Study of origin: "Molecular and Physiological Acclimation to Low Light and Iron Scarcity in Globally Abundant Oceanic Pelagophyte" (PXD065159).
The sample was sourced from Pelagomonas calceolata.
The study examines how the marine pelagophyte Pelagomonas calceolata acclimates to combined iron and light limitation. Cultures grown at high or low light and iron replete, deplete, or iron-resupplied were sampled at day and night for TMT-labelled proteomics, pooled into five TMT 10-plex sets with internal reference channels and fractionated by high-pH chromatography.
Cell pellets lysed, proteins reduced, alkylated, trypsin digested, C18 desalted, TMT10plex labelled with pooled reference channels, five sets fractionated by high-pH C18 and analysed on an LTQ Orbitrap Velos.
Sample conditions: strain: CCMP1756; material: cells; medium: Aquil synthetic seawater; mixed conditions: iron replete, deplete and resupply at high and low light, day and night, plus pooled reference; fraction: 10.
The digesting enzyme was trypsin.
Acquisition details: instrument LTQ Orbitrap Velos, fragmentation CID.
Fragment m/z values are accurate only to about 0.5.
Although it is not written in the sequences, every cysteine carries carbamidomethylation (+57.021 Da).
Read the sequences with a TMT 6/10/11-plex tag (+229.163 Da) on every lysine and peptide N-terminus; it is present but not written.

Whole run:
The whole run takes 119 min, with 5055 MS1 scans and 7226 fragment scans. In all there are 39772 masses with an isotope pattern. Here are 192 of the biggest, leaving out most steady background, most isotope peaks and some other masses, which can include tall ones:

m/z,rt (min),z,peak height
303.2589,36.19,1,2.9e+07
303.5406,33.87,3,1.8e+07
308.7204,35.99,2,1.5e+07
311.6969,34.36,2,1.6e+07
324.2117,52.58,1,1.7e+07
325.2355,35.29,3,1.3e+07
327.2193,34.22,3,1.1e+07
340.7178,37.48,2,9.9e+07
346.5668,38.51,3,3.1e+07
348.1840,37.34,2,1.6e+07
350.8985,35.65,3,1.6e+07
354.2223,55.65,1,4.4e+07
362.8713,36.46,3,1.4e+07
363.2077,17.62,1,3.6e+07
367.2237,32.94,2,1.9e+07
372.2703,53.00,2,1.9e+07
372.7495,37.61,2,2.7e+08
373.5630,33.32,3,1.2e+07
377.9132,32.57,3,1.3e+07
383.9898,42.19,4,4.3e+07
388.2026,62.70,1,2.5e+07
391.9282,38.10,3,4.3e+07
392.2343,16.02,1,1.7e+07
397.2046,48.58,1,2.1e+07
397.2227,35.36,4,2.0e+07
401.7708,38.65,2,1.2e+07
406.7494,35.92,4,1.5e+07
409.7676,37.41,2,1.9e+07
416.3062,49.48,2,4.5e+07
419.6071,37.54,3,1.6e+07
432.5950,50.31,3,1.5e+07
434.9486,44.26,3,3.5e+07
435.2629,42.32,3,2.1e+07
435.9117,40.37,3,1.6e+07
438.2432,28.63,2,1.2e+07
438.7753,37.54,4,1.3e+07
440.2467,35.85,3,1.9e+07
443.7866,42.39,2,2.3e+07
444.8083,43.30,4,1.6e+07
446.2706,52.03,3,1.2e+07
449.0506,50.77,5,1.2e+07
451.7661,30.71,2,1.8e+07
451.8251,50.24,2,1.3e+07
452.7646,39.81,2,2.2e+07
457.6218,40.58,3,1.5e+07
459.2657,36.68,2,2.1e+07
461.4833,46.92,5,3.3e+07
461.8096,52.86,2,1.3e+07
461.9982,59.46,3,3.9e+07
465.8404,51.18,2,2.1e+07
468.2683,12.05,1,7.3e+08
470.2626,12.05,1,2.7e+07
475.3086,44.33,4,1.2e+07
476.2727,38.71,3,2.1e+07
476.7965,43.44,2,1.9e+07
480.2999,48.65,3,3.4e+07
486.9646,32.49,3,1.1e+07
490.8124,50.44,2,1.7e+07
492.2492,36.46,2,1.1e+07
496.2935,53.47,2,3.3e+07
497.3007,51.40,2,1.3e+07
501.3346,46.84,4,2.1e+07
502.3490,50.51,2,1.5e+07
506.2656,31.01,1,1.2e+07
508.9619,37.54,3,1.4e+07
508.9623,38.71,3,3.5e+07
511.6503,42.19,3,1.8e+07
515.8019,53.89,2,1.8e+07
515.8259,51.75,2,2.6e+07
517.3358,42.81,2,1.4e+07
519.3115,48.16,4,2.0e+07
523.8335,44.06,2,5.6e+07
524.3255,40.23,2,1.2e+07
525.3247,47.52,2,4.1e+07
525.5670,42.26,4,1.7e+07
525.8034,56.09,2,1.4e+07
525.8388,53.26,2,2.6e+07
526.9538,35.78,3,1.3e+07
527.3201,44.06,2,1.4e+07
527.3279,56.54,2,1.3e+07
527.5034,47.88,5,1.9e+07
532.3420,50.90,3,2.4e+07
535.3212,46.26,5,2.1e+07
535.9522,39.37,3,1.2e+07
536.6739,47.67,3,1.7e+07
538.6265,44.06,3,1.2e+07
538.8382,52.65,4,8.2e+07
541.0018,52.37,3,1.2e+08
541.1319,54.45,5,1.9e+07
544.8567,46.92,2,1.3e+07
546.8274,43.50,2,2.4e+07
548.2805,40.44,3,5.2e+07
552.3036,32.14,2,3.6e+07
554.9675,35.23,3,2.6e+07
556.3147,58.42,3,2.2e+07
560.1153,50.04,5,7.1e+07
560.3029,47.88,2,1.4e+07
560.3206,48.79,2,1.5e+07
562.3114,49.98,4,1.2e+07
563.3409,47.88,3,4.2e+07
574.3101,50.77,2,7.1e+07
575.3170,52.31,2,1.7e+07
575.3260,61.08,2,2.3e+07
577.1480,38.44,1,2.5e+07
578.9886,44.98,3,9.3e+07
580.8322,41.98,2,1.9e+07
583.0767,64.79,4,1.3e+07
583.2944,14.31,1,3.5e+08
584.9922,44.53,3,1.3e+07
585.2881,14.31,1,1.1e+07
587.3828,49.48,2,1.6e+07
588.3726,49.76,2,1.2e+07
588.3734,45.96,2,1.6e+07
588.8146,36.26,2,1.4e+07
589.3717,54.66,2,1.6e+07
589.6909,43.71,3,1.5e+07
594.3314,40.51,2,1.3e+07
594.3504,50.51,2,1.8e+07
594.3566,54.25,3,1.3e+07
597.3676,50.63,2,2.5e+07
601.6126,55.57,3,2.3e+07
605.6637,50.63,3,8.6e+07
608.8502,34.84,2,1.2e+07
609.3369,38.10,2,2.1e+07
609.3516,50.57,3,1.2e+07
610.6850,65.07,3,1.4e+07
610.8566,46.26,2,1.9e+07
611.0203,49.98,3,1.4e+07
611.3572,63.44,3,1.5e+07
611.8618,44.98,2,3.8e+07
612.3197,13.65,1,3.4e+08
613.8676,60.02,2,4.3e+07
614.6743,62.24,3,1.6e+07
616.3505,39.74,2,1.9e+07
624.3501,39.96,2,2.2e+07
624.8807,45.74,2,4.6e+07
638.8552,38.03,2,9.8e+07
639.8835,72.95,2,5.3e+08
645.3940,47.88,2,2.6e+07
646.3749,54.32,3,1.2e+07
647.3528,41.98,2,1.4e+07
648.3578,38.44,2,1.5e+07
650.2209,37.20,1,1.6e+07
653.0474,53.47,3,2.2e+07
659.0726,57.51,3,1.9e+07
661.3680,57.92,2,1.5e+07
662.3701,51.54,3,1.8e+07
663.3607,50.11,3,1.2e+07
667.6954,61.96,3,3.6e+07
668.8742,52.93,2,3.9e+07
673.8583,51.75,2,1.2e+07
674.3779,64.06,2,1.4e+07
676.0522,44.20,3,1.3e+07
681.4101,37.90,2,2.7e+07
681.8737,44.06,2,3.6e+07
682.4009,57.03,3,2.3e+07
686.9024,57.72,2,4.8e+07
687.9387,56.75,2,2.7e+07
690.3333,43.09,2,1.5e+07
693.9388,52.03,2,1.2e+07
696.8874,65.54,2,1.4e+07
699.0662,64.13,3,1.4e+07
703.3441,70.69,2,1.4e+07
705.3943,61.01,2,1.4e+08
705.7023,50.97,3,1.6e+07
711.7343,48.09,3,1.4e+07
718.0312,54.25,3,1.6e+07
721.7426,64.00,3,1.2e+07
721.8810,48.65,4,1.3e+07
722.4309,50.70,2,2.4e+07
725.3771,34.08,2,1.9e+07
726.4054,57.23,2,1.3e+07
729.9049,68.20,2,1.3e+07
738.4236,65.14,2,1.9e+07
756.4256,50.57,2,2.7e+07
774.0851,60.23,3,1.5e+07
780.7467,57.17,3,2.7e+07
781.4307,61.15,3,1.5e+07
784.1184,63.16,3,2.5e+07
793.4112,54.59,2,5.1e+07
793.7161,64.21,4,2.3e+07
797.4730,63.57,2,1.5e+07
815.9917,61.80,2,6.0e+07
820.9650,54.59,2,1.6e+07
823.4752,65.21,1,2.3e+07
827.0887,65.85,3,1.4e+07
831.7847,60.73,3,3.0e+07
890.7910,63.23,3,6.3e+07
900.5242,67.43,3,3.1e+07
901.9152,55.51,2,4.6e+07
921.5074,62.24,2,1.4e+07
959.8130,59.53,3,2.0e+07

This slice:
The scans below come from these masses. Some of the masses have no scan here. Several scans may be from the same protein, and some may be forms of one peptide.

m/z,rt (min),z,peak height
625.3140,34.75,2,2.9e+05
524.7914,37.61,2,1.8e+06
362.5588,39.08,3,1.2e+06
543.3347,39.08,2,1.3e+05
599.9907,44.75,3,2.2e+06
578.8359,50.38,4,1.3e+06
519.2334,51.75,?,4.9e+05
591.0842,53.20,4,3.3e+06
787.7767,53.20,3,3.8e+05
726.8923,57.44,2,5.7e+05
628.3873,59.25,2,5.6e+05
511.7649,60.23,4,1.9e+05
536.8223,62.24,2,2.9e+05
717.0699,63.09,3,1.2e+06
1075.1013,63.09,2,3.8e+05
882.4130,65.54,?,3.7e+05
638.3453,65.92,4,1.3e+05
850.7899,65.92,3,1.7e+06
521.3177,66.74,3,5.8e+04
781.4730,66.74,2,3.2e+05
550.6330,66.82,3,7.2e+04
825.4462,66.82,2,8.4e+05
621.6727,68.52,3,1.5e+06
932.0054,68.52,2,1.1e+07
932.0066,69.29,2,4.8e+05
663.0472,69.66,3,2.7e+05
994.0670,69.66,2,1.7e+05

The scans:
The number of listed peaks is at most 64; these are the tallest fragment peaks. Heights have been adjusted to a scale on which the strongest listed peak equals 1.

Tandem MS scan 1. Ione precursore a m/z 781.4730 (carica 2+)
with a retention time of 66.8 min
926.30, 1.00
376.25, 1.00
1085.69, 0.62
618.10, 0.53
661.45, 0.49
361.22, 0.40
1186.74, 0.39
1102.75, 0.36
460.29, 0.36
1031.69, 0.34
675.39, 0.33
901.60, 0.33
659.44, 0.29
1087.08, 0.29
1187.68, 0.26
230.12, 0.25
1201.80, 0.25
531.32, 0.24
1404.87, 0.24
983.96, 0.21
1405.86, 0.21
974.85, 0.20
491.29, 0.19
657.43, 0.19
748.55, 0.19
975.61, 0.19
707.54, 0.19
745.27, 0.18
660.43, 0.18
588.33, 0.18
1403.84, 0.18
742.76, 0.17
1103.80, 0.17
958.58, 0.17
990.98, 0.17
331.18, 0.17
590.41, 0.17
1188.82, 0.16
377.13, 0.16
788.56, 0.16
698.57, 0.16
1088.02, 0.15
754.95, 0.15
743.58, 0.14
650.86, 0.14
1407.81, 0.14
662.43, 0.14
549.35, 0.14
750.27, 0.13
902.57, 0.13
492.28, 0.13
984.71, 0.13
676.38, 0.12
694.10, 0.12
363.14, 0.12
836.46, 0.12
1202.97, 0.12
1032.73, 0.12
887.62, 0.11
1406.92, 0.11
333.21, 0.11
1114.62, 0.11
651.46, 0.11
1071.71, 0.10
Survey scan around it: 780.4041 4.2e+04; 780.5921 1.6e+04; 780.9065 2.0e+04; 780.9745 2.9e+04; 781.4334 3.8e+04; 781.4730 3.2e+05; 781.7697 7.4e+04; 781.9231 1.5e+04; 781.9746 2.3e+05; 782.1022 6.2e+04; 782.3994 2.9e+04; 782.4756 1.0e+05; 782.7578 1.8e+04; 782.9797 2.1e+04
Marked peaks: 333.21 is a_1; 361.22 is b_1; 376.25 is y_1; 377.13 is y_1 isotope; 460.29 is b_2; 491.29 is y_2; 531.32 is b_3; 588.33 is b_4; 657.43 is b_5-H2O; 661.45 is y_4; 662.43 is y_4 isotope; 675.39 is b_5; 676.38 is b_5 isotope; 788.56 is b_6; 887.62 is y_6; 901.60 is b_7; 902.57 is b_7 isotope; 958.58 is b_8; 1031.69 is y_8; 1032.73 is y_8 isotope; 1071.71 is b_9; 1085.69 is y_9-NH3; 1102.75 is y_9; 1103.80 is y_9 isotope; 1186.74 is b_10; 1187.68 is b_10 isotope; 1201.80 is y_10; 1202.97 is y_10 isotope
Sequence: MVAGSLLGLDK
Certainty: 99%
Other candidates: nothing close
From: MPN domain-containing protein (PCAL00307_LOCUS5925, A0A6S8TAE2)

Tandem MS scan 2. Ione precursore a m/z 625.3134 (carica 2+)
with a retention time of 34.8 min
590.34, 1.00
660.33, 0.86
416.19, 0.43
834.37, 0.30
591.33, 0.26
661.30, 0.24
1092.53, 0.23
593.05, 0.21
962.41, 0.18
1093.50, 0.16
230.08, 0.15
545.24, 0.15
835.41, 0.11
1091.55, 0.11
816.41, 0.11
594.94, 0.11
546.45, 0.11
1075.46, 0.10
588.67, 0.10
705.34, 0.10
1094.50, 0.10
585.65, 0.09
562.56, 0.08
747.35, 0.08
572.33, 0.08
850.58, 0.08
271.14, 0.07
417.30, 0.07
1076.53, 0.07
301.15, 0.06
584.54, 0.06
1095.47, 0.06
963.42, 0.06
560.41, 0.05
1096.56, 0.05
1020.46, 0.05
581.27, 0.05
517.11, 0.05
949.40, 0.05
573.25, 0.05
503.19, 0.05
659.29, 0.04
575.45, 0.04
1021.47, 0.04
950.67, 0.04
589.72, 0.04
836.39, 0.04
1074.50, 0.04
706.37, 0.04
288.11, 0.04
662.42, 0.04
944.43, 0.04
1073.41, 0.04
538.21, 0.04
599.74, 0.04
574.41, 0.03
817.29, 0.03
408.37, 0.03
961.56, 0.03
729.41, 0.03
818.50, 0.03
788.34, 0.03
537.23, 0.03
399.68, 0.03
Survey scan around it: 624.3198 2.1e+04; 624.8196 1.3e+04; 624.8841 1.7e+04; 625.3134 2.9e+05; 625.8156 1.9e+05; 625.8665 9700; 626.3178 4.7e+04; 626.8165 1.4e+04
Marked peaks: 271.14 is y_2-NH3; 288.11 is y_2; 301.15 is b_1; 416.19 is b_2 or y_3; 503.19 is y_4; 545.24 is b_3; 572.33 is y_5-H2O; 590.34 is y_5; 591.33 is y_5 isotope; 660.33 is b_4; 661.30 is b_4 isotope; 705.34 is y_6; 706.37 is y_6 isotope; 729.41 is b_5-H2O; 747.35 is b_5; 816.41 is y_7-H2O or b_6-H2O; 834.37 is y_7 or b_6; 944.43 is b_7-H2O; 949.40 is y_8; 962.41 is b_7; 963.42 is b_7 isotope; 1075.46 is b_8; 1076.53 is b_8 isotope
Sequence: ADEDSSQLR
Certainty: 99%
Other candidates: nothing close
From: Dynamin-type G domain-containing protein (PECAL_4P01180, A0A8J2X3H9)

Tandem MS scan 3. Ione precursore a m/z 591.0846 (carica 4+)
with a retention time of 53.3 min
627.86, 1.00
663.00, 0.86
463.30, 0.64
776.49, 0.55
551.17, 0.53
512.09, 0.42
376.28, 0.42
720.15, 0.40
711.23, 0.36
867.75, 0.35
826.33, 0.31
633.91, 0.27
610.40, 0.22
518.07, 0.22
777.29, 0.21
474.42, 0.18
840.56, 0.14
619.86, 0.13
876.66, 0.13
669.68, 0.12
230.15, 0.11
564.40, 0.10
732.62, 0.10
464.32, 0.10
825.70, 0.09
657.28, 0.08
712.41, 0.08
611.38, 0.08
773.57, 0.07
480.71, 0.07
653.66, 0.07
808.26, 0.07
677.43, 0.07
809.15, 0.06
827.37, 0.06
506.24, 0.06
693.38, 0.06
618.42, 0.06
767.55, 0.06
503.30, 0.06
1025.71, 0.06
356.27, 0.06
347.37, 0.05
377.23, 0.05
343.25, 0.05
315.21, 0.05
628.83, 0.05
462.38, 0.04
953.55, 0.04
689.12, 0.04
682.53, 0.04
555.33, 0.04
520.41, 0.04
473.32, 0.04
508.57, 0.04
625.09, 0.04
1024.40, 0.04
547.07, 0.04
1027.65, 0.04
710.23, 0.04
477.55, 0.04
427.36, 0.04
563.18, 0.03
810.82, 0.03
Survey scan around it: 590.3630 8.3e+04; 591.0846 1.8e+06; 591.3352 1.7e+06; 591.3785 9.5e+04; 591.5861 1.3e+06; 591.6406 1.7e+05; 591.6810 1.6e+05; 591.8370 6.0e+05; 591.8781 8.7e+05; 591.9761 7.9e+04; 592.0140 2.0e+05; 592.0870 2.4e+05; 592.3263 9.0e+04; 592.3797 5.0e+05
Marked peaks: 356.27 is y_4++; 376.28 is y_1; 377.23 is y_1 isotope; 462.38 is y_6++; 463.30 is y_2; 464.32 is y_2 isotope; 474.42 is b_6-H2O++ or b_11-H2O+++; 518.07 is b_12+++; 551.17 is b_13+++ or b_3; 610.40 is y_3; 611.38 is y_3 isotope; 619.86 is y_9++ or b_9++; 633.91 is b_15+++; 663.00 is b_16+++; 669.68 is b_10++; 693.38 is y_4-H2O; 720.15 is b_11++; 776.49 is b_12++; 826.33 is b_13++; 876.66 is b_14++
Sequence: AHIEREGTDVTLVTFSK
Certainty: 99%
Other candidates: nothing close
From: Pyruvate dehydrogenase E1 component subunit beta (PCAL00307_LOCUS6309, A0A7S4E516)

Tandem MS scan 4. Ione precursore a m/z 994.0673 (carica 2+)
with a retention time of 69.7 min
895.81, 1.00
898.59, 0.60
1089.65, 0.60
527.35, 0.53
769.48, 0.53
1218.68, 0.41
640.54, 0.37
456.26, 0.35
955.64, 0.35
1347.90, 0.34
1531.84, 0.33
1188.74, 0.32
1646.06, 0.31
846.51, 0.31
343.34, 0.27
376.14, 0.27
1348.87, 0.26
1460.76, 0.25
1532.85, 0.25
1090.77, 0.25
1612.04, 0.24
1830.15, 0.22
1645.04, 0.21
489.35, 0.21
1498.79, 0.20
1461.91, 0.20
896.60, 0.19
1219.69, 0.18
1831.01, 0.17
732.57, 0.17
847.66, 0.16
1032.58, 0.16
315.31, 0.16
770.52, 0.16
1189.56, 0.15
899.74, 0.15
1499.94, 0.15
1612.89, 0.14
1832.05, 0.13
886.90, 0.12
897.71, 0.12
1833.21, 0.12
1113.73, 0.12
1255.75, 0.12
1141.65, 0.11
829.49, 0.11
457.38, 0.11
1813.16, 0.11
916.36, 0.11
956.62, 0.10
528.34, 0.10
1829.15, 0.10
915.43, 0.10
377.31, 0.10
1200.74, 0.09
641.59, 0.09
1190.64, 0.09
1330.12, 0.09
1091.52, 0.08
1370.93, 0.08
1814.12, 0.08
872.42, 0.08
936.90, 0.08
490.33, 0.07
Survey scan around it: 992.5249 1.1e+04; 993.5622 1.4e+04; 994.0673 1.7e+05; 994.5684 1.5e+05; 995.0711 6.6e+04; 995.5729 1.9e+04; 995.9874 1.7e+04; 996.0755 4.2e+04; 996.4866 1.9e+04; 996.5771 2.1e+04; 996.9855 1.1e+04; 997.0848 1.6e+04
Marked peaks: 315.31 is a_1; 343.34 is b_1; 456.26 is b_2; 457.38 is b_2 isotope; 489.35 is y_2; 490.33 is y_2 isotope; 527.35 is b_3; 528.34 is b_3 isotope; 640.54 is b_4; 641.59 is b_4 isotope; 732.57 is y_4; 769.48 is b_5; 770.52 is b_5 isotope; 829.49 is y_5-NH3; 846.51 is y_5; 847.66 is y_5 isotope; 898.59 is b_6; 899.74 is b_6 isotope; 955.64 is b_7; 956.62 is b_7 isotope; 1032.58 is y_6; 1089.65 is y_7; 1090.77 is y_7 isotope; 1113.73 is a_8; 1141.65 is b_8; 1200.74 is y_8-H2O; 1218.68 is y_8; 1219.69 is y_8 isotope; 1255.75 is b_9; 1347.90 is y_9; 1348.87 is y_9 isotope; 1460.76 is y_10; 1461.91 is y_10 isotope; 1498.79 is b_11; 1499.94 is b_11 isotope; 1531.84 is y_11; 1532.85 is y_11 isotope; 1612.04 is b_12; 1612.89 is b_12 isotope; 1645.04 is y_12
Sequence: IIALEEGWNNEIK
Certainty: 99%
Other candidates: nothing close
From: Cullin family profile domain-containing protein (PECAL_3P08500, A0A8J2SP16)

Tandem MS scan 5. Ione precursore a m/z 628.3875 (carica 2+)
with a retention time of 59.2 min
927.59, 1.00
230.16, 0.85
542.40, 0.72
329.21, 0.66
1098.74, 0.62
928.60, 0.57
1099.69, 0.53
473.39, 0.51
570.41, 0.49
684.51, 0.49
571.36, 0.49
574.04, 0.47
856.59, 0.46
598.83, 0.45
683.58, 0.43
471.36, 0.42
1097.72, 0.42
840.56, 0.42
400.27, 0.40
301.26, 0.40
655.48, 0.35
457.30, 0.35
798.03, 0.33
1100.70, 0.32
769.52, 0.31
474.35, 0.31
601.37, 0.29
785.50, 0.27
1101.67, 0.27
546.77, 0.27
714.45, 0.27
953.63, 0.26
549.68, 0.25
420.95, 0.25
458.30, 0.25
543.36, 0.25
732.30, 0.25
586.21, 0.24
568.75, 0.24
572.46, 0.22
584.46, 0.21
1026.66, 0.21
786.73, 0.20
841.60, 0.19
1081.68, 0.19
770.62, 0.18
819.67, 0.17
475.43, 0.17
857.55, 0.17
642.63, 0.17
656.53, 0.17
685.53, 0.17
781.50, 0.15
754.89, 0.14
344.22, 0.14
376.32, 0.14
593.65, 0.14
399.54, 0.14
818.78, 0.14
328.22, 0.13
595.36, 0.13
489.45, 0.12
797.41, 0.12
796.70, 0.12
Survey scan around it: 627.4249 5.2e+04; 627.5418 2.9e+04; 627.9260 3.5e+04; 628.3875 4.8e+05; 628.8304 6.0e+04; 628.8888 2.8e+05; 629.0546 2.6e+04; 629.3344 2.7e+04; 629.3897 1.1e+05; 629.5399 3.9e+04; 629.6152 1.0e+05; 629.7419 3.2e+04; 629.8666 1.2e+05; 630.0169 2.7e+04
Marked peaks: 301.26 is a_1; 329.21 is b_1; 400.27 is b_2; 471.36 is b_3; 542.40 is b_4; 543.36 is b_4 isotope; 601.37 is y_5; 655.48 is b_5; 656.53 is b_5 isotope; 714.45 is y_6; 769.52 is b_6; 770.62 is b_6 isotope; 785.50 is y_7; 840.56 is b_7; 841.60 is b_7 isotope; 856.59 is y_8; 857.55 is y_8 isotope; 927.59 is y_9; 928.60 is y_9 isotope; 953.63 is b_8; 1081.68 is b_9
Sequence: VAAALNALQR
Certainty: 99%
Other candidates: nothing close
From: Dynamin-type G domain-containing protein (PECAL_4P01180, A0A8J2X3H9)

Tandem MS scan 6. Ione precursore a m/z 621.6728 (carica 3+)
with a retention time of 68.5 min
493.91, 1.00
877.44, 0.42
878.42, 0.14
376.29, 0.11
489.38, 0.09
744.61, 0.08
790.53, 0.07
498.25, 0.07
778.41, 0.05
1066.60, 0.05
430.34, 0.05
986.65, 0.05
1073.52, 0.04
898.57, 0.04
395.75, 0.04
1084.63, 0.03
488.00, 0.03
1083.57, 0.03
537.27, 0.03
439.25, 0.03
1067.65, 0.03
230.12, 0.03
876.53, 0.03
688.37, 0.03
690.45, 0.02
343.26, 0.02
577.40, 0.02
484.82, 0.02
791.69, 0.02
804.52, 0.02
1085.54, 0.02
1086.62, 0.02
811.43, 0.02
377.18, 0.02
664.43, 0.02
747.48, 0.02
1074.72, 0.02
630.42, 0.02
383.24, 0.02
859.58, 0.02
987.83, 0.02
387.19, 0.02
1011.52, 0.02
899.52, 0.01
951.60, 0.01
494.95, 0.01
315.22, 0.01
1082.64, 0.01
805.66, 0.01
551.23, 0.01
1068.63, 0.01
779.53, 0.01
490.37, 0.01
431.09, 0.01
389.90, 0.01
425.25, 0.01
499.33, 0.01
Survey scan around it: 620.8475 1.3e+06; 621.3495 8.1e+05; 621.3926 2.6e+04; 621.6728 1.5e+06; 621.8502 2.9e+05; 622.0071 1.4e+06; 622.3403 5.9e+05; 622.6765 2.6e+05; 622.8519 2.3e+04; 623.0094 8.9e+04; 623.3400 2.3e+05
Marked peaks: 376.29 is y_1; 395.75 is y_4++; 430.34 is b_6-H2O++; 439.25 is b_6++; 484.82 is y_6-H2O++; 488.00 is b_7++; 489.38 is y_2; 490.37 is y_2 isotope; 493.91 is y_6++; 537.27 is b_8++; 744.61 is b_11++; 778.41 is b_5; 779.53 is b_5 isotope; 790.53 is y_4; 791.69 is y_4 isotope; 877.44 is b_6; 878.42 is b_6 isotope; 986.65 is y_6; 987.83 is y_6 isotope; 1073.52 is b_8
Sequence: FDNDGVPVWDLK
Certainty: 99%
Other candidates: nothing close
From: GS catalytic domain-containing protein (PECAL_1P07940, A0A8J2S3P4)

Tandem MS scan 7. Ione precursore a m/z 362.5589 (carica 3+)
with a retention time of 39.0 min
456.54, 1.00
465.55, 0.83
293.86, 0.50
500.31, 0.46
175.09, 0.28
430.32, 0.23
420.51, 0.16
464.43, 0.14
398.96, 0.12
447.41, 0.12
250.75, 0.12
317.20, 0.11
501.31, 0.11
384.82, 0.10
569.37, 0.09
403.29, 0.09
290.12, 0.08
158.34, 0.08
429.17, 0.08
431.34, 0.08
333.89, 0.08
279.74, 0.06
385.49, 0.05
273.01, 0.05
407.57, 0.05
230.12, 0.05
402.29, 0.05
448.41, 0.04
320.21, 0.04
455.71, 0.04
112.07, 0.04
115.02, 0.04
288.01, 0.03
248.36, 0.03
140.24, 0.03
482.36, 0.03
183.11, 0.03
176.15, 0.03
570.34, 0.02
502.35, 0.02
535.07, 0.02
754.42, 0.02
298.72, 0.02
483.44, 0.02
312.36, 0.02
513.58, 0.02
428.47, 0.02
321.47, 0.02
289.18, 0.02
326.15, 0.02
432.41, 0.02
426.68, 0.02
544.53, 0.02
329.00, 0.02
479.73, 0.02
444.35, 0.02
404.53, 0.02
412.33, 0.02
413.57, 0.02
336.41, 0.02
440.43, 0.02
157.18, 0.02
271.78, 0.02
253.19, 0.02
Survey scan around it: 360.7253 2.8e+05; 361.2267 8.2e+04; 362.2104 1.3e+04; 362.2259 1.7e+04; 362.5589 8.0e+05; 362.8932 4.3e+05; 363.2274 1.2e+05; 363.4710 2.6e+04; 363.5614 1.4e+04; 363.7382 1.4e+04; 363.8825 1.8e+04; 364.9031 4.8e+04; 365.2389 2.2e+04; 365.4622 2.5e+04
Marked peaks: 175.09 is y_1; 250.75 is y_4++; 290.12 is y_2; 293.86 is b_3++; 317.20 is b_1; 398.96 is b_5++; 402.29 is a_2; 403.29 is y_3; 430.32 is b_2; 431.34 is b_2 isotope; 447.41 is b_6-H2O++; 456.54 is b_6++; 500.31 is y_4; 501.31 is y_4 isotope; 569.37 is b_3-NH3; 570.34 is b_3-NH3 isotope
Sequence: SLRPLDR
Certainty: 99%
Other candidates: nothing close
From: Pyruvate dehydrogenase E1 component subunit beta (PCAL00307_LOCUS6309, A0A7S4E516)

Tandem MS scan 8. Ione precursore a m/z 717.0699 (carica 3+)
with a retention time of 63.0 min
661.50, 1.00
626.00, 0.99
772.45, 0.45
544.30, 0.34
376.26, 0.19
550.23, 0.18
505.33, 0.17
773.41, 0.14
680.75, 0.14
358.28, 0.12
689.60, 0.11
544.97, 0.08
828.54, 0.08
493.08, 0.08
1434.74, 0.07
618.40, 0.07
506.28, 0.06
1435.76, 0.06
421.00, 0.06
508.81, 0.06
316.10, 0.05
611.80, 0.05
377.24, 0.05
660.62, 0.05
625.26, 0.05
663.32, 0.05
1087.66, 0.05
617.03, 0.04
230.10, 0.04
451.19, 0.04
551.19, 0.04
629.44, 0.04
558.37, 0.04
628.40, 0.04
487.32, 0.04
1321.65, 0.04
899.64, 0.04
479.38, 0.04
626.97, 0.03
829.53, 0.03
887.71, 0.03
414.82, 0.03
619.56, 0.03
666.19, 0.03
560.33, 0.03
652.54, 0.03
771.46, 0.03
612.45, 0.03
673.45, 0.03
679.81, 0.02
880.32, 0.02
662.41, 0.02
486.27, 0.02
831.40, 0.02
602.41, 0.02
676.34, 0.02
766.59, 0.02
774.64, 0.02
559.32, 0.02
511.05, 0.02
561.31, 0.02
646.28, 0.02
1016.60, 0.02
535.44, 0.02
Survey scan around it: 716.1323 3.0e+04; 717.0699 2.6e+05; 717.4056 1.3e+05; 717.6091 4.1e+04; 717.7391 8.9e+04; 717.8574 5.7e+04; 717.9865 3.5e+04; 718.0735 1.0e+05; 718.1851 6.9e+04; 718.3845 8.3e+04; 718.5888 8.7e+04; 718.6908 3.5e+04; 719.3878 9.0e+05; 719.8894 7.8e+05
Marked peaks: 358.28 is y_1-H2O or y_4++; 376.26 is y_1; 377.24 is y_1 isotope; 414.82 is y_5++; 505.33 is y_2; 506.28 is y_2 isotope; 508.81 is b_8++; 544.30 is b_9++; 558.37 is b_4; 618.40 is y_3; 619.56 is y_3 isotope; 626.00 is b_10++; 661.50 is b_11++; 673.45 is b_5; 680.75 is y_10-H2O++ or y_10-NH3++; 689.60 is y_10++; 766.59 is b_13++; 772.45 is b_6; 773.41 is b_6 isotope; 828.54 is y_5; 829.53 is y_5 isotope; 899.64 is y_6; 1016.60 is b_8; 1087.66 is b_9; 1321.65 is b_11; 1434.74 is b_12; 1435.76 is b_12 isotope
Sequence: VTGADVPM[Oxidation]AYAIPLEK
Certainty: 99%
Other candidates: nothing close
From: Pyruvate dehydrogenase E1 component subunit beta (PCAL00307_LOCUS6309, A0A7S4E516)

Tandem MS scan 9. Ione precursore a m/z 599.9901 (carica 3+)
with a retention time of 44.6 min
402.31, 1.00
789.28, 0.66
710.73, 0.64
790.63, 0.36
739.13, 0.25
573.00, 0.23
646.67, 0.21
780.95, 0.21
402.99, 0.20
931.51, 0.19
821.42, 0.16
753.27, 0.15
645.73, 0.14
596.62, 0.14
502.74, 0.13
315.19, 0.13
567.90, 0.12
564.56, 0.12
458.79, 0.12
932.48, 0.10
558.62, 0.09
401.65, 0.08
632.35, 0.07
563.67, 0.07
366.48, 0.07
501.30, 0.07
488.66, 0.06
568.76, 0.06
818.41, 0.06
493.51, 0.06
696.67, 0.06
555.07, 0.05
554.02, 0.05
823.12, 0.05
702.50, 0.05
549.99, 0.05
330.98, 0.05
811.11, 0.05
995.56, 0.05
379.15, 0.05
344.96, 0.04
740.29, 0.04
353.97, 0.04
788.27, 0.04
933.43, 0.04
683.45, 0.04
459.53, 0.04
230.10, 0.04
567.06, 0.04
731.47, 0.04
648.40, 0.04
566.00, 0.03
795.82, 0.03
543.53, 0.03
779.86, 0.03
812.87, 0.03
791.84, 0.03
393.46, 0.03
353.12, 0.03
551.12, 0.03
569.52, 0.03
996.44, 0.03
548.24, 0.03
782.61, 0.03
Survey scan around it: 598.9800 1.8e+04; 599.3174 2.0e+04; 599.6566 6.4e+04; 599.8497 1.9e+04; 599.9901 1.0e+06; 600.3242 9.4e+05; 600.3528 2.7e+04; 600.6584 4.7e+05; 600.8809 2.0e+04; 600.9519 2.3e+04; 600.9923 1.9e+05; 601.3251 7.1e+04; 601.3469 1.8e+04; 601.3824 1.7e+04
Marked peaks: 379.15 is y_3; 402.31 is b_3++; 458.79 is b_4++; 502.74 is b_5++; 567.90 is b_6++; 596.62 is b_7++; 645.73 is b_8++; 710.73 is b_9++; 739.13 is b_10++; 995.56 is y_9; 996.44 is y_9 isotope
Sequence: TKDLSMGVEGM[Oxidation]R
Certainty: 99%
Other candidates: nothing close
From: GS catalytic domain-containing protein (PECAL_1P07940, A0A8J2S3P4)

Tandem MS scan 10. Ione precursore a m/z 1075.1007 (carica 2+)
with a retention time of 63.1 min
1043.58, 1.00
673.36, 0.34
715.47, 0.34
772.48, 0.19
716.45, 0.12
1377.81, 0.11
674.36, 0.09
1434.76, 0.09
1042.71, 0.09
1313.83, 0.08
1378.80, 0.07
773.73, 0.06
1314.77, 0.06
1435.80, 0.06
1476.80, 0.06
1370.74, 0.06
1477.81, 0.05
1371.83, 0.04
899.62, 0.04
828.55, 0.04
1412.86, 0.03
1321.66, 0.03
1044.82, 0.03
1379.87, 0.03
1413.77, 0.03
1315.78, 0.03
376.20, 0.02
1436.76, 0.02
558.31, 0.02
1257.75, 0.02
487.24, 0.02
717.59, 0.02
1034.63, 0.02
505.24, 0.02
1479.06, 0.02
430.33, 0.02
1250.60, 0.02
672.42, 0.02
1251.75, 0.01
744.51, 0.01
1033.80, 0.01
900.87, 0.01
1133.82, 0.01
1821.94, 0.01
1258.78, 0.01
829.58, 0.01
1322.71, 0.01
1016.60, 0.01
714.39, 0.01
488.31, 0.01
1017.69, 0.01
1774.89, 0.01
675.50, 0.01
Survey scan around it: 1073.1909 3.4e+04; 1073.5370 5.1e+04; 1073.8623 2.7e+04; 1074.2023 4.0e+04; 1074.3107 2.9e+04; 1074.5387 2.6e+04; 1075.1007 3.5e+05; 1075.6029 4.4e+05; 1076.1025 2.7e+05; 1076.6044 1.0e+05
Same neutral mass as scan 8, at another charge and at about the same time. Recurring here: scan 8's b_5, b_6, b_8, b_11, b_12, y_1, y_5 and y_6.
Marked peaks: 376.20 is y_1; 430.33 is b_2; 558.31 is b_4; 673.36 is b_5; 674.36 is b_5 isotope; 715.47 is y_4; 716.45 is y_4 isotope; 772.48 is b_6; 828.55 is y_5; 829.58 is y_5 isotope; 899.62 is y_6; 1016.60 is b_8; 1250.60 is b_10; 1251.75 is b_10 isotope; 1321.66 is b_11; 1322.71 is b_11 isotope; 1377.81 is y_10; 1378.80 is y_10 isotope; 1434.76 is b_12; 1435.80 is b_12 isotope; 1476.80 is y_11; 1477.81 is y_11 isotope
Sequence: VTGADVPM[Oxidation]AYAIPLEK
Certainty: 99%
Other candidates: nothing close
From: Pyruvate dehydrogenase E1 component subunit beta (PCAL00307_LOCUS6309, A0A7S4E516)

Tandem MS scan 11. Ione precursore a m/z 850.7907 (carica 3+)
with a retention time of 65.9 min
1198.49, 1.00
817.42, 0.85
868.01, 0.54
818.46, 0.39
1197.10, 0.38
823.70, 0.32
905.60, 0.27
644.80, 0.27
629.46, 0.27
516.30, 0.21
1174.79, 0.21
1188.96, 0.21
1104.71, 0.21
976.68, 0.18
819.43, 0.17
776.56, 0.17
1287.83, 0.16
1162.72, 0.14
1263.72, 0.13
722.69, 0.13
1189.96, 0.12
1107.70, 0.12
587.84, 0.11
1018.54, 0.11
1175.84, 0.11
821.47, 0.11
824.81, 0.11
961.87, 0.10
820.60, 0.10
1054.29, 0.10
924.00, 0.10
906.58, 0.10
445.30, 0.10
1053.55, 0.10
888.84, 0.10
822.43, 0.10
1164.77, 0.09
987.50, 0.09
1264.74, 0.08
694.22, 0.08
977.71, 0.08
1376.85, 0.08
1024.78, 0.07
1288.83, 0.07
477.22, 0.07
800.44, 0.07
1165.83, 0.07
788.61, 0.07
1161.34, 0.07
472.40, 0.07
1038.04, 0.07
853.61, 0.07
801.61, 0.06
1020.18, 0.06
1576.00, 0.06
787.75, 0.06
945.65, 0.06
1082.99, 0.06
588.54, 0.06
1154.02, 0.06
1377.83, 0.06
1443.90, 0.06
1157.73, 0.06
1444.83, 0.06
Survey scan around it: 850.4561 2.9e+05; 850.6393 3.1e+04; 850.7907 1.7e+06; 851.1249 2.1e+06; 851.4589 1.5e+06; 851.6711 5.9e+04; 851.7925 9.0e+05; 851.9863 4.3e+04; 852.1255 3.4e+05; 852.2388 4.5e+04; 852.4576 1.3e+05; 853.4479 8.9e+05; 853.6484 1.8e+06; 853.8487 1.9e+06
Marked peaks: 445.30 is b_2; 477.22 is y_4; 516.30 is b_3; 587.84 is y_8++; 629.46 is b_4; 644.80 is y_9++; 694.22 is y_10++; 722.69 is y_11++; 776.56 is b_5; 800.44 is y_7-NH3; 817.42 is y_7; 818.46 is y_7 isotope; 823.70 is y_13++; 905.60 is b_6; 906.58 is b_6 isotope; 961.87 is y_15++; 976.68 is b_7; 977.71 is b_7 isotope; 1053.55 is y_17++; 1107.70 is b_8; 1157.73 is y_8-NH3; 1164.77 is b_9; 1165.83 is b_9 isotope; 1174.79 is y_8; 1175.84 is y_8 isotope; 1188.96 is b_18++; 1263.72 is b_10; 1264.74 is b_10 isotope; 1287.83 is y_9; 1288.83 is y_9 isotope; 1376.85 is b_11; 1377.83 is b_11 isotope; 1443.90 is y_11; 1444.83 is y_11 isotope
Sequence: NTALFEAMGVLKPNECAAR
Certainty: 99%
Other candidates: nothing close
From: GS catalytic domain-containing protein (PECAL_1P07940, A0A8J2S3P4)

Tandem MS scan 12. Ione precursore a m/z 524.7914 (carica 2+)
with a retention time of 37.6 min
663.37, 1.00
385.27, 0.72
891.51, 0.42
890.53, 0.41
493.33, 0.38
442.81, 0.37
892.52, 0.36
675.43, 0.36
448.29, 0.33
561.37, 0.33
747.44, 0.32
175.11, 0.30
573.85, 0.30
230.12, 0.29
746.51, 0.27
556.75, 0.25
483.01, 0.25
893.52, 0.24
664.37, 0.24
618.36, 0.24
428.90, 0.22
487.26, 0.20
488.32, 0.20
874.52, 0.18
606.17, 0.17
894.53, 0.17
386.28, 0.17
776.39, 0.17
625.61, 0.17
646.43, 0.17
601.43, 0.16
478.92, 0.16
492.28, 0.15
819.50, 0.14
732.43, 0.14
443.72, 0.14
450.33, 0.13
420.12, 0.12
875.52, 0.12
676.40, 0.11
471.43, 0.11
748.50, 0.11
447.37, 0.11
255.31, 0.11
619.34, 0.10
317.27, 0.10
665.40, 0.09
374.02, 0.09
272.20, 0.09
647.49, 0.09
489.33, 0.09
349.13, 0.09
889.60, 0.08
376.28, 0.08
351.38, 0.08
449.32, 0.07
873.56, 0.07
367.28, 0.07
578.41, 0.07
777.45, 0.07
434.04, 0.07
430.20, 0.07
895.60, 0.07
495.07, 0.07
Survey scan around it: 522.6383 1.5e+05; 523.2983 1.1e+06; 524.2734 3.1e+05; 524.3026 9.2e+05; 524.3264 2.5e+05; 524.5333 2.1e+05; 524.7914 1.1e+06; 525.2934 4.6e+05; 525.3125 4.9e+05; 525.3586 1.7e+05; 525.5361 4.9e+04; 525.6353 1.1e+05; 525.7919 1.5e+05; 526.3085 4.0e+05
Marked peaks: 175.11 is y_1; 317.27 is b_1; 430.20 is b_2-H2O; 448.29 is b_2; 449.32 is b_2 isotope; 488.32 is y_4; 489.33 is y_4 isotope; 561.37 is b_3; 601.43 is y_5; 675.43 is b_4; 676.40 is b_4 isotope; 732.43 is y_6; 746.51 is b_5; 874.52 is b_6; 875.52 is b_6 isotope
Sequence: SMINAQR
Certainty: 85%
Other candidates: nothing close
From: MPN domain-containing protein (PCAL00307_LOCUS5925, A0A6S8TAE2)

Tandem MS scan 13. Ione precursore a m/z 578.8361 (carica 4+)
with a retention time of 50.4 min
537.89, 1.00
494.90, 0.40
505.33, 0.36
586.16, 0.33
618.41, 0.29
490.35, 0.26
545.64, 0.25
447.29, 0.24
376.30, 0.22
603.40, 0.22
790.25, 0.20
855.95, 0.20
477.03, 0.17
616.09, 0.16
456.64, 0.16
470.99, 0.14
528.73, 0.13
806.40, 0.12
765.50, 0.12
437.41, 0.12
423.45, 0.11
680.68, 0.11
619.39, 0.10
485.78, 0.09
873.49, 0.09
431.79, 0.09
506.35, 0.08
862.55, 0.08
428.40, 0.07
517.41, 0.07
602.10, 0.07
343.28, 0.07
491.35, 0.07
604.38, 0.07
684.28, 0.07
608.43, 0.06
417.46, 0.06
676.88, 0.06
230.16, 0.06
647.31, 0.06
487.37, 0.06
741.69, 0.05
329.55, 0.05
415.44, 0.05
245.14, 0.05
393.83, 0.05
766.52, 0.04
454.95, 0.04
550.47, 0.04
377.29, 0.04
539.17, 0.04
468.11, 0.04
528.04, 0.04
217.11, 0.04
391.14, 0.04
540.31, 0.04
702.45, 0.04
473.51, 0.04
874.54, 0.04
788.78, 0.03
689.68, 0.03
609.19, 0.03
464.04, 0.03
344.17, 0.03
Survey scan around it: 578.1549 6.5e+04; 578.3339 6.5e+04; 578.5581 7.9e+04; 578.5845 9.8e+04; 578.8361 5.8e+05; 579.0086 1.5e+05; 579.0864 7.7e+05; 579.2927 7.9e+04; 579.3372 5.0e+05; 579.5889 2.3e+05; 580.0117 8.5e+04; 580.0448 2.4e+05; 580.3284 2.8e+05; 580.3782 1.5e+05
Marked peaks: 376.30 is y_1; 377.29 is y_1 isotope; 423.45 is b_7+++; 456.64 is b_8+++; 490.35 is y_2; 491.35 is y_2 isotope; 494.90 is b_9+++; 537.89 is b_10+++; 586.16 is b_6++; 603.40 is y_3; 604.38 is y_3 isotope; 702.45 is y_4; 806.40 is b_10++; 855.95 is b_11++
Sequence: MKDTVHPVDEVINK
Certainty: 95%
Other candidates: nothing close
From: Roadblock/LAMTOR2 domain-containing protein (PCAL00307_LOCUS7026, A0A6U1KG54)

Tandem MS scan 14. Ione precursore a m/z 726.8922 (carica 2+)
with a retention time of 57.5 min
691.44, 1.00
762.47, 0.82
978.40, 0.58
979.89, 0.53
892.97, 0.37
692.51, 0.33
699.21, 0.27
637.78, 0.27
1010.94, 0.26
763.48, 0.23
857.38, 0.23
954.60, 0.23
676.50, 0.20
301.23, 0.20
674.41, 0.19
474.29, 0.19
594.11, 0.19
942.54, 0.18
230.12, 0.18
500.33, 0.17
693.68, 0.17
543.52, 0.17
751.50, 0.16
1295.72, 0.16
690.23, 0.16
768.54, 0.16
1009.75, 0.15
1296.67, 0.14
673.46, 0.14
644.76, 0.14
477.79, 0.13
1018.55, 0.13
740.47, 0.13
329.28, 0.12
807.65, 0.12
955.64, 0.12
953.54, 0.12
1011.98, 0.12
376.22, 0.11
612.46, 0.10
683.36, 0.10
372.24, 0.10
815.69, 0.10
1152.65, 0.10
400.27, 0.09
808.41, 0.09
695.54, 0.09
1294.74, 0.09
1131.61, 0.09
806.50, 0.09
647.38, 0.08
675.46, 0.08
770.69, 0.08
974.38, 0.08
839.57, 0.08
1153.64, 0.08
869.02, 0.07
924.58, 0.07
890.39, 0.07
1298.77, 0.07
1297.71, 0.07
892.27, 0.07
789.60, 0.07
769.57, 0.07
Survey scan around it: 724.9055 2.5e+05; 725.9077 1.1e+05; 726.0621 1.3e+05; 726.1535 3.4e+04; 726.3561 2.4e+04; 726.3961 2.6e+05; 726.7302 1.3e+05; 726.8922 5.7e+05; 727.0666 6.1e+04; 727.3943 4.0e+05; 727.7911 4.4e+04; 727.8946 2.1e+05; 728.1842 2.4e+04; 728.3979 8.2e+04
Marked peaks: 301.23 is b_1; 372.24 is b_2; 500.33 is b_3; 647.38 is b_4; 674.41 is y_6-NH3; 675.46 is y_6-NH3 isotope; 691.44 is y_6; 692.51 is y_6 isotope; 762.47 is b_5; 763.48 is b_5 isotope; 789.60 is y_7-NH3; 806.50 is y_7; 890.39 is b_6; 953.54 is y_8; 1018.55 is b_8; 1131.61 is b_9; 1152.65 is y_10; 1153.64 is y_10 isotope
Sequence: AAQFDQGAIFR
Certainty: 99%
Other candidates: nothing close
From: EF-hand domain-containing protein (PECAL_4P09200, A0A8J2SIX3)

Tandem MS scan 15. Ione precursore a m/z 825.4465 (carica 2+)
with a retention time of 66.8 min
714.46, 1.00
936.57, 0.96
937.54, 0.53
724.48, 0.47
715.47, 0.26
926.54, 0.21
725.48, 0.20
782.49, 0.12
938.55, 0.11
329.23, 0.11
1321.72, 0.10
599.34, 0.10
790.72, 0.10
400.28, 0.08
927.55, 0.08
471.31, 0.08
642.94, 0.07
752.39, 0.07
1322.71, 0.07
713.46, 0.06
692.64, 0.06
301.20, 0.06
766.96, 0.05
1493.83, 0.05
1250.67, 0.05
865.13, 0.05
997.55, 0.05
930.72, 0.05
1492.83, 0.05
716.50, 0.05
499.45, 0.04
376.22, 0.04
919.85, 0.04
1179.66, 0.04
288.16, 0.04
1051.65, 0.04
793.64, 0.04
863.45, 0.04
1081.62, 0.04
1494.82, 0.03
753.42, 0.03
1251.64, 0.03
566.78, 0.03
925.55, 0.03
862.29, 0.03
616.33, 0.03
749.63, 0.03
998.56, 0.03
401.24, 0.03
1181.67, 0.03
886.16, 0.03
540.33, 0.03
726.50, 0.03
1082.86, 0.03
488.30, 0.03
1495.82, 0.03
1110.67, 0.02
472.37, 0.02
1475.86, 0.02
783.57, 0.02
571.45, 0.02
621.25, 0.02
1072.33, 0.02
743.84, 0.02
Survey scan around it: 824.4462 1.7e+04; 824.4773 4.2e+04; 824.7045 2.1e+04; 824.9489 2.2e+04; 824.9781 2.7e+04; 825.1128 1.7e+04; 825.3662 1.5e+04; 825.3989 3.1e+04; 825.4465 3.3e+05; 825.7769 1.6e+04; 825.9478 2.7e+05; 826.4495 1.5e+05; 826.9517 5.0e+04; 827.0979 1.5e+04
Marked peaks: 301.20 is a_1; 329.23 is b_1; 400.28 is b_2; 401.24 is b_2 isotope; 471.31 is b_3; 472.37 is b_3 isotope; 540.33 is y_4; 571.45 is a_4; 599.34 is b_4; 714.46 is b_5; 715.47 is b_5 isotope; 724.48 is y_6; 725.48 is y_6 isotope; 926.54 is b_7; 927.55 is b_7 isotope; 936.57 is y_8; 937.54 is y_8 isotope; 997.55 is b_8; 998.56 is b_8 isotope; 1051.65 is y_9; 1110.67 is b_9; 1179.66 is y_10; 1181.67 is b_10; 1250.67 is y_11; 1251.64 is y_11 isotope; 1321.72 is y_12; 1322.71 is y_12 isotope; 1475.86 is b_12
Sequence: VAAQDPDALAFFR
Certainty: 99%
Other candidates: nothing close
From: Kinesin-like protein (PECAL_3P26050, A0A8J2X378)

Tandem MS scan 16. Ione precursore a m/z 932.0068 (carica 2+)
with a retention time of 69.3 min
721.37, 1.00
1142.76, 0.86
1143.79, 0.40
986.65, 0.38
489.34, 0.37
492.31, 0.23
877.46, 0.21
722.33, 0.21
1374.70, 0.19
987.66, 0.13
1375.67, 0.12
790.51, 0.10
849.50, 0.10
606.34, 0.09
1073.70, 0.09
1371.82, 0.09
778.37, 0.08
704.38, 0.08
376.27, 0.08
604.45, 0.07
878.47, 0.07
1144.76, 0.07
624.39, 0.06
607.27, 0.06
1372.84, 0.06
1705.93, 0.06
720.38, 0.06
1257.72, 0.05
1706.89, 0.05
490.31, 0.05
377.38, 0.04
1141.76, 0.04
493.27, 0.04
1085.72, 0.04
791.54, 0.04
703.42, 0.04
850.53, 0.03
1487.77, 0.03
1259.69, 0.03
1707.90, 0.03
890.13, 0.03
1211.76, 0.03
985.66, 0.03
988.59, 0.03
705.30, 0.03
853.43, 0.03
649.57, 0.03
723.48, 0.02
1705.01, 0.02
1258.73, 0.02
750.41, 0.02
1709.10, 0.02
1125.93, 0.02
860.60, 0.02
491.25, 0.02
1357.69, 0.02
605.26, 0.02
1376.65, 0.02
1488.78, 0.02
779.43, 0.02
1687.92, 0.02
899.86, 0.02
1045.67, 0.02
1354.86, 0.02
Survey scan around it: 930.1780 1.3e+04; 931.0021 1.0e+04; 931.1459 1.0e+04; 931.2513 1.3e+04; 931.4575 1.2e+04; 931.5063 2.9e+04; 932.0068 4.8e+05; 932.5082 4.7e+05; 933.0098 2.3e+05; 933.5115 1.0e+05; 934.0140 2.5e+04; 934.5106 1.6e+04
Same neutral mass as scan 6, at another charge. Shared peaks include that scan's b_5, b_6, b_8, y_1, y_2, y_4 and y_6.
Marked peaks: 376.27 is y_1; 489.34 is y_2; 490.31 is y_2 isotope; 492.31 is b_2; 493.27 is b_2 isotope; 604.45 is y_3; 605.26 is y_3 isotope; 606.34 is b_3; 703.42 is b_4-H2O; 704.38 is b_4-NH3; 705.30 is b_4-NH3 isotope; 721.37 is b_4; 722.33 is b_4 isotope; 750.41 is a_5; 778.37 is b_5; 779.43 is b_5 isotope; 790.51 is y_4; 791.54 is y_4 isotope; 849.50 is a_6; 877.46 is b_6; 878.47 is b_6 isotope; 986.65 is y_6; 987.66 is y_6 isotope; 1073.70 is b_8; 1085.72 is y_7; 1142.76 is y_8; 1143.79 is y_8 isotope; 1257.72 is y_9; 1258.73 is y_9 isotope; 1259.69 is b_9; 1354.86 is y_10-NH3; 1357.69 is b_10-NH3; 1371.82 is y_10; 1372.84 is y_10 isotope; 1374.70 is b_10; 1375.67 is b_10 isotope; 1487.77 is b_11; 1488.78 is b_11 isotope
Sequence: FDNDGVPVWDLK
Certainty: 99%
Other candidates: nothing close
From: GS catalytic domain-containing protein (PECAL_1P07940, A0A8J2S3P4)

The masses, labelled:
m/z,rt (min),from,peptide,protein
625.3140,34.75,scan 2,ADEDSSQLR,Dynamin-type G domain-containing protein (A0A8J2X3H9)
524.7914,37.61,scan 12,SMINAQR,MPN domain-containing protein (A0A6S8TAE2)
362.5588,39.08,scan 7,SLRPLDR,Pyruvate dehydrogenase E1 component subunit beta (A0A7S4E516)
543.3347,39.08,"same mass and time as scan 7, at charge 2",SLRPLDR,Pyruvate dehydrogenase E1 component subunit beta (A0A7S4E516)
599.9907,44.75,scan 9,TKDLSMGVEGM[Oxidation]R,GS catalytic domain-containing protein (A0A8J2S3P4)
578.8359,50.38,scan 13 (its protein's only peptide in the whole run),MKDTVHPVDEVINK,Roadblock/LAMTOR2 domain-containing protein (A0A6U1KG54) (rests on one peptide)
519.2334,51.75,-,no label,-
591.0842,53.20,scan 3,AHIEREGTDVTLVTFSK,Pyruvate dehydrogenase E1 component subunit beta (A0A7S4E516)
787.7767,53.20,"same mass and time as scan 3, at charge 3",AHIEREGTDVTLVTFSK,Pyruvate dehydrogenase E1 component subunit beta (A0A7S4E516)
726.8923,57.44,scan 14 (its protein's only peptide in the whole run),AAQFDQGAIFR,EF-hand domain-containing protein (A0A8J2SIX3) (rests on one peptide)
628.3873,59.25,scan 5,VAAALNALQR,Dynamin-type G domain-containing protein (A0A8J2X3H9)
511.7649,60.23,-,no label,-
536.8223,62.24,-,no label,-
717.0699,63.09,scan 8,VTGADVPM[Oxidation]AYAIPLEK,Pyruvate dehydrogenase E1 component subunit beta (A0A7S4E516)
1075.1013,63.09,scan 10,VTGADVPM[Oxidation]AYAIPLEK,Pyruvate dehydrogenase E1 component subunit beta (A0A7S4E516)
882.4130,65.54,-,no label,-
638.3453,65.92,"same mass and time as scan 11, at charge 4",NTALFEAMGVLKPNECAAR,GS catalytic domain-containing protein (A0A8J2S3P4)
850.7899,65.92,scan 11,NTALFEAMGVLKPNECAAR,GS catalytic domain-containing protein (A0A8J2S3P4)
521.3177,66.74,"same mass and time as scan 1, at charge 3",MVAGSLLGLDK,MPN domain-containing protein (A0A6S8TAE2)
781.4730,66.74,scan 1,MVAGSLLGLDK,MPN domain-containing protein (A0A6S8TAE2)
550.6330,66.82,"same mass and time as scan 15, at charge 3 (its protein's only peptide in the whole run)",VAAQDPDALAFFR,Kinesin-like protein (A0A8J2X378) (rests on one peptide)
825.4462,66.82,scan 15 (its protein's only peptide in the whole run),VAAQDPDALAFFR,Kinesin-like protein (A0A8J2X378) (rests on one peptide)
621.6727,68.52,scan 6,FDNDGVPVWDLK,GS catalytic domain-containing protein (A0A8J2S3P4)
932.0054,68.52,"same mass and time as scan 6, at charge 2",FDNDGVPVWDLK,GS catalytic domain-containing protein (A0A8J2S3P4)
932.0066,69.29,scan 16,FDNDGVPVWDLK,GS catalytic domain-containing protein (A0A8J2S3P4)
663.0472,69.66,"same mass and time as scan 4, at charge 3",IIALEEGWNNEIK,Cullin family profile domain-containing protein (A0A8J2SP16)
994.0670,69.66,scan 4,IIALEEGWNNEIK,Cullin family profile domain-containing protein (A0A8J2SP16)

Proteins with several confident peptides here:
- Scans 1 and 12: 2 peptides of MPN domain-containing protein (PCAL00307_LOCUS5925, A0A6S8TAE2). These scans cover residues 10-16 and 42-52 of its 325 residues.
- Scans 2 and 5: 2 peptides of Dynamin-type G domain-containing protein (PECAL_4P01180, A0A8J2X3H9). These scans cover residues 382-390 and 708-717 of its 939 residues.
- Scans 3, 7, 8 and 10: 3 peptides of Pyruvate dehydrogenase E1 component subunit beta (PCAL00307_LOCUS6309, A0A7S4E516). These scans cover residues 224-240, 266-272 and 321-336 of its 361 residues.
- Scans 6, 9, 11 and 16: 3 peptides of GS catalytic domain-containing protein (PECAL_1P07940, A0A8J2S3P4). These scans cover residues 113-124, 444-455 and 569-587 of its 711 residues.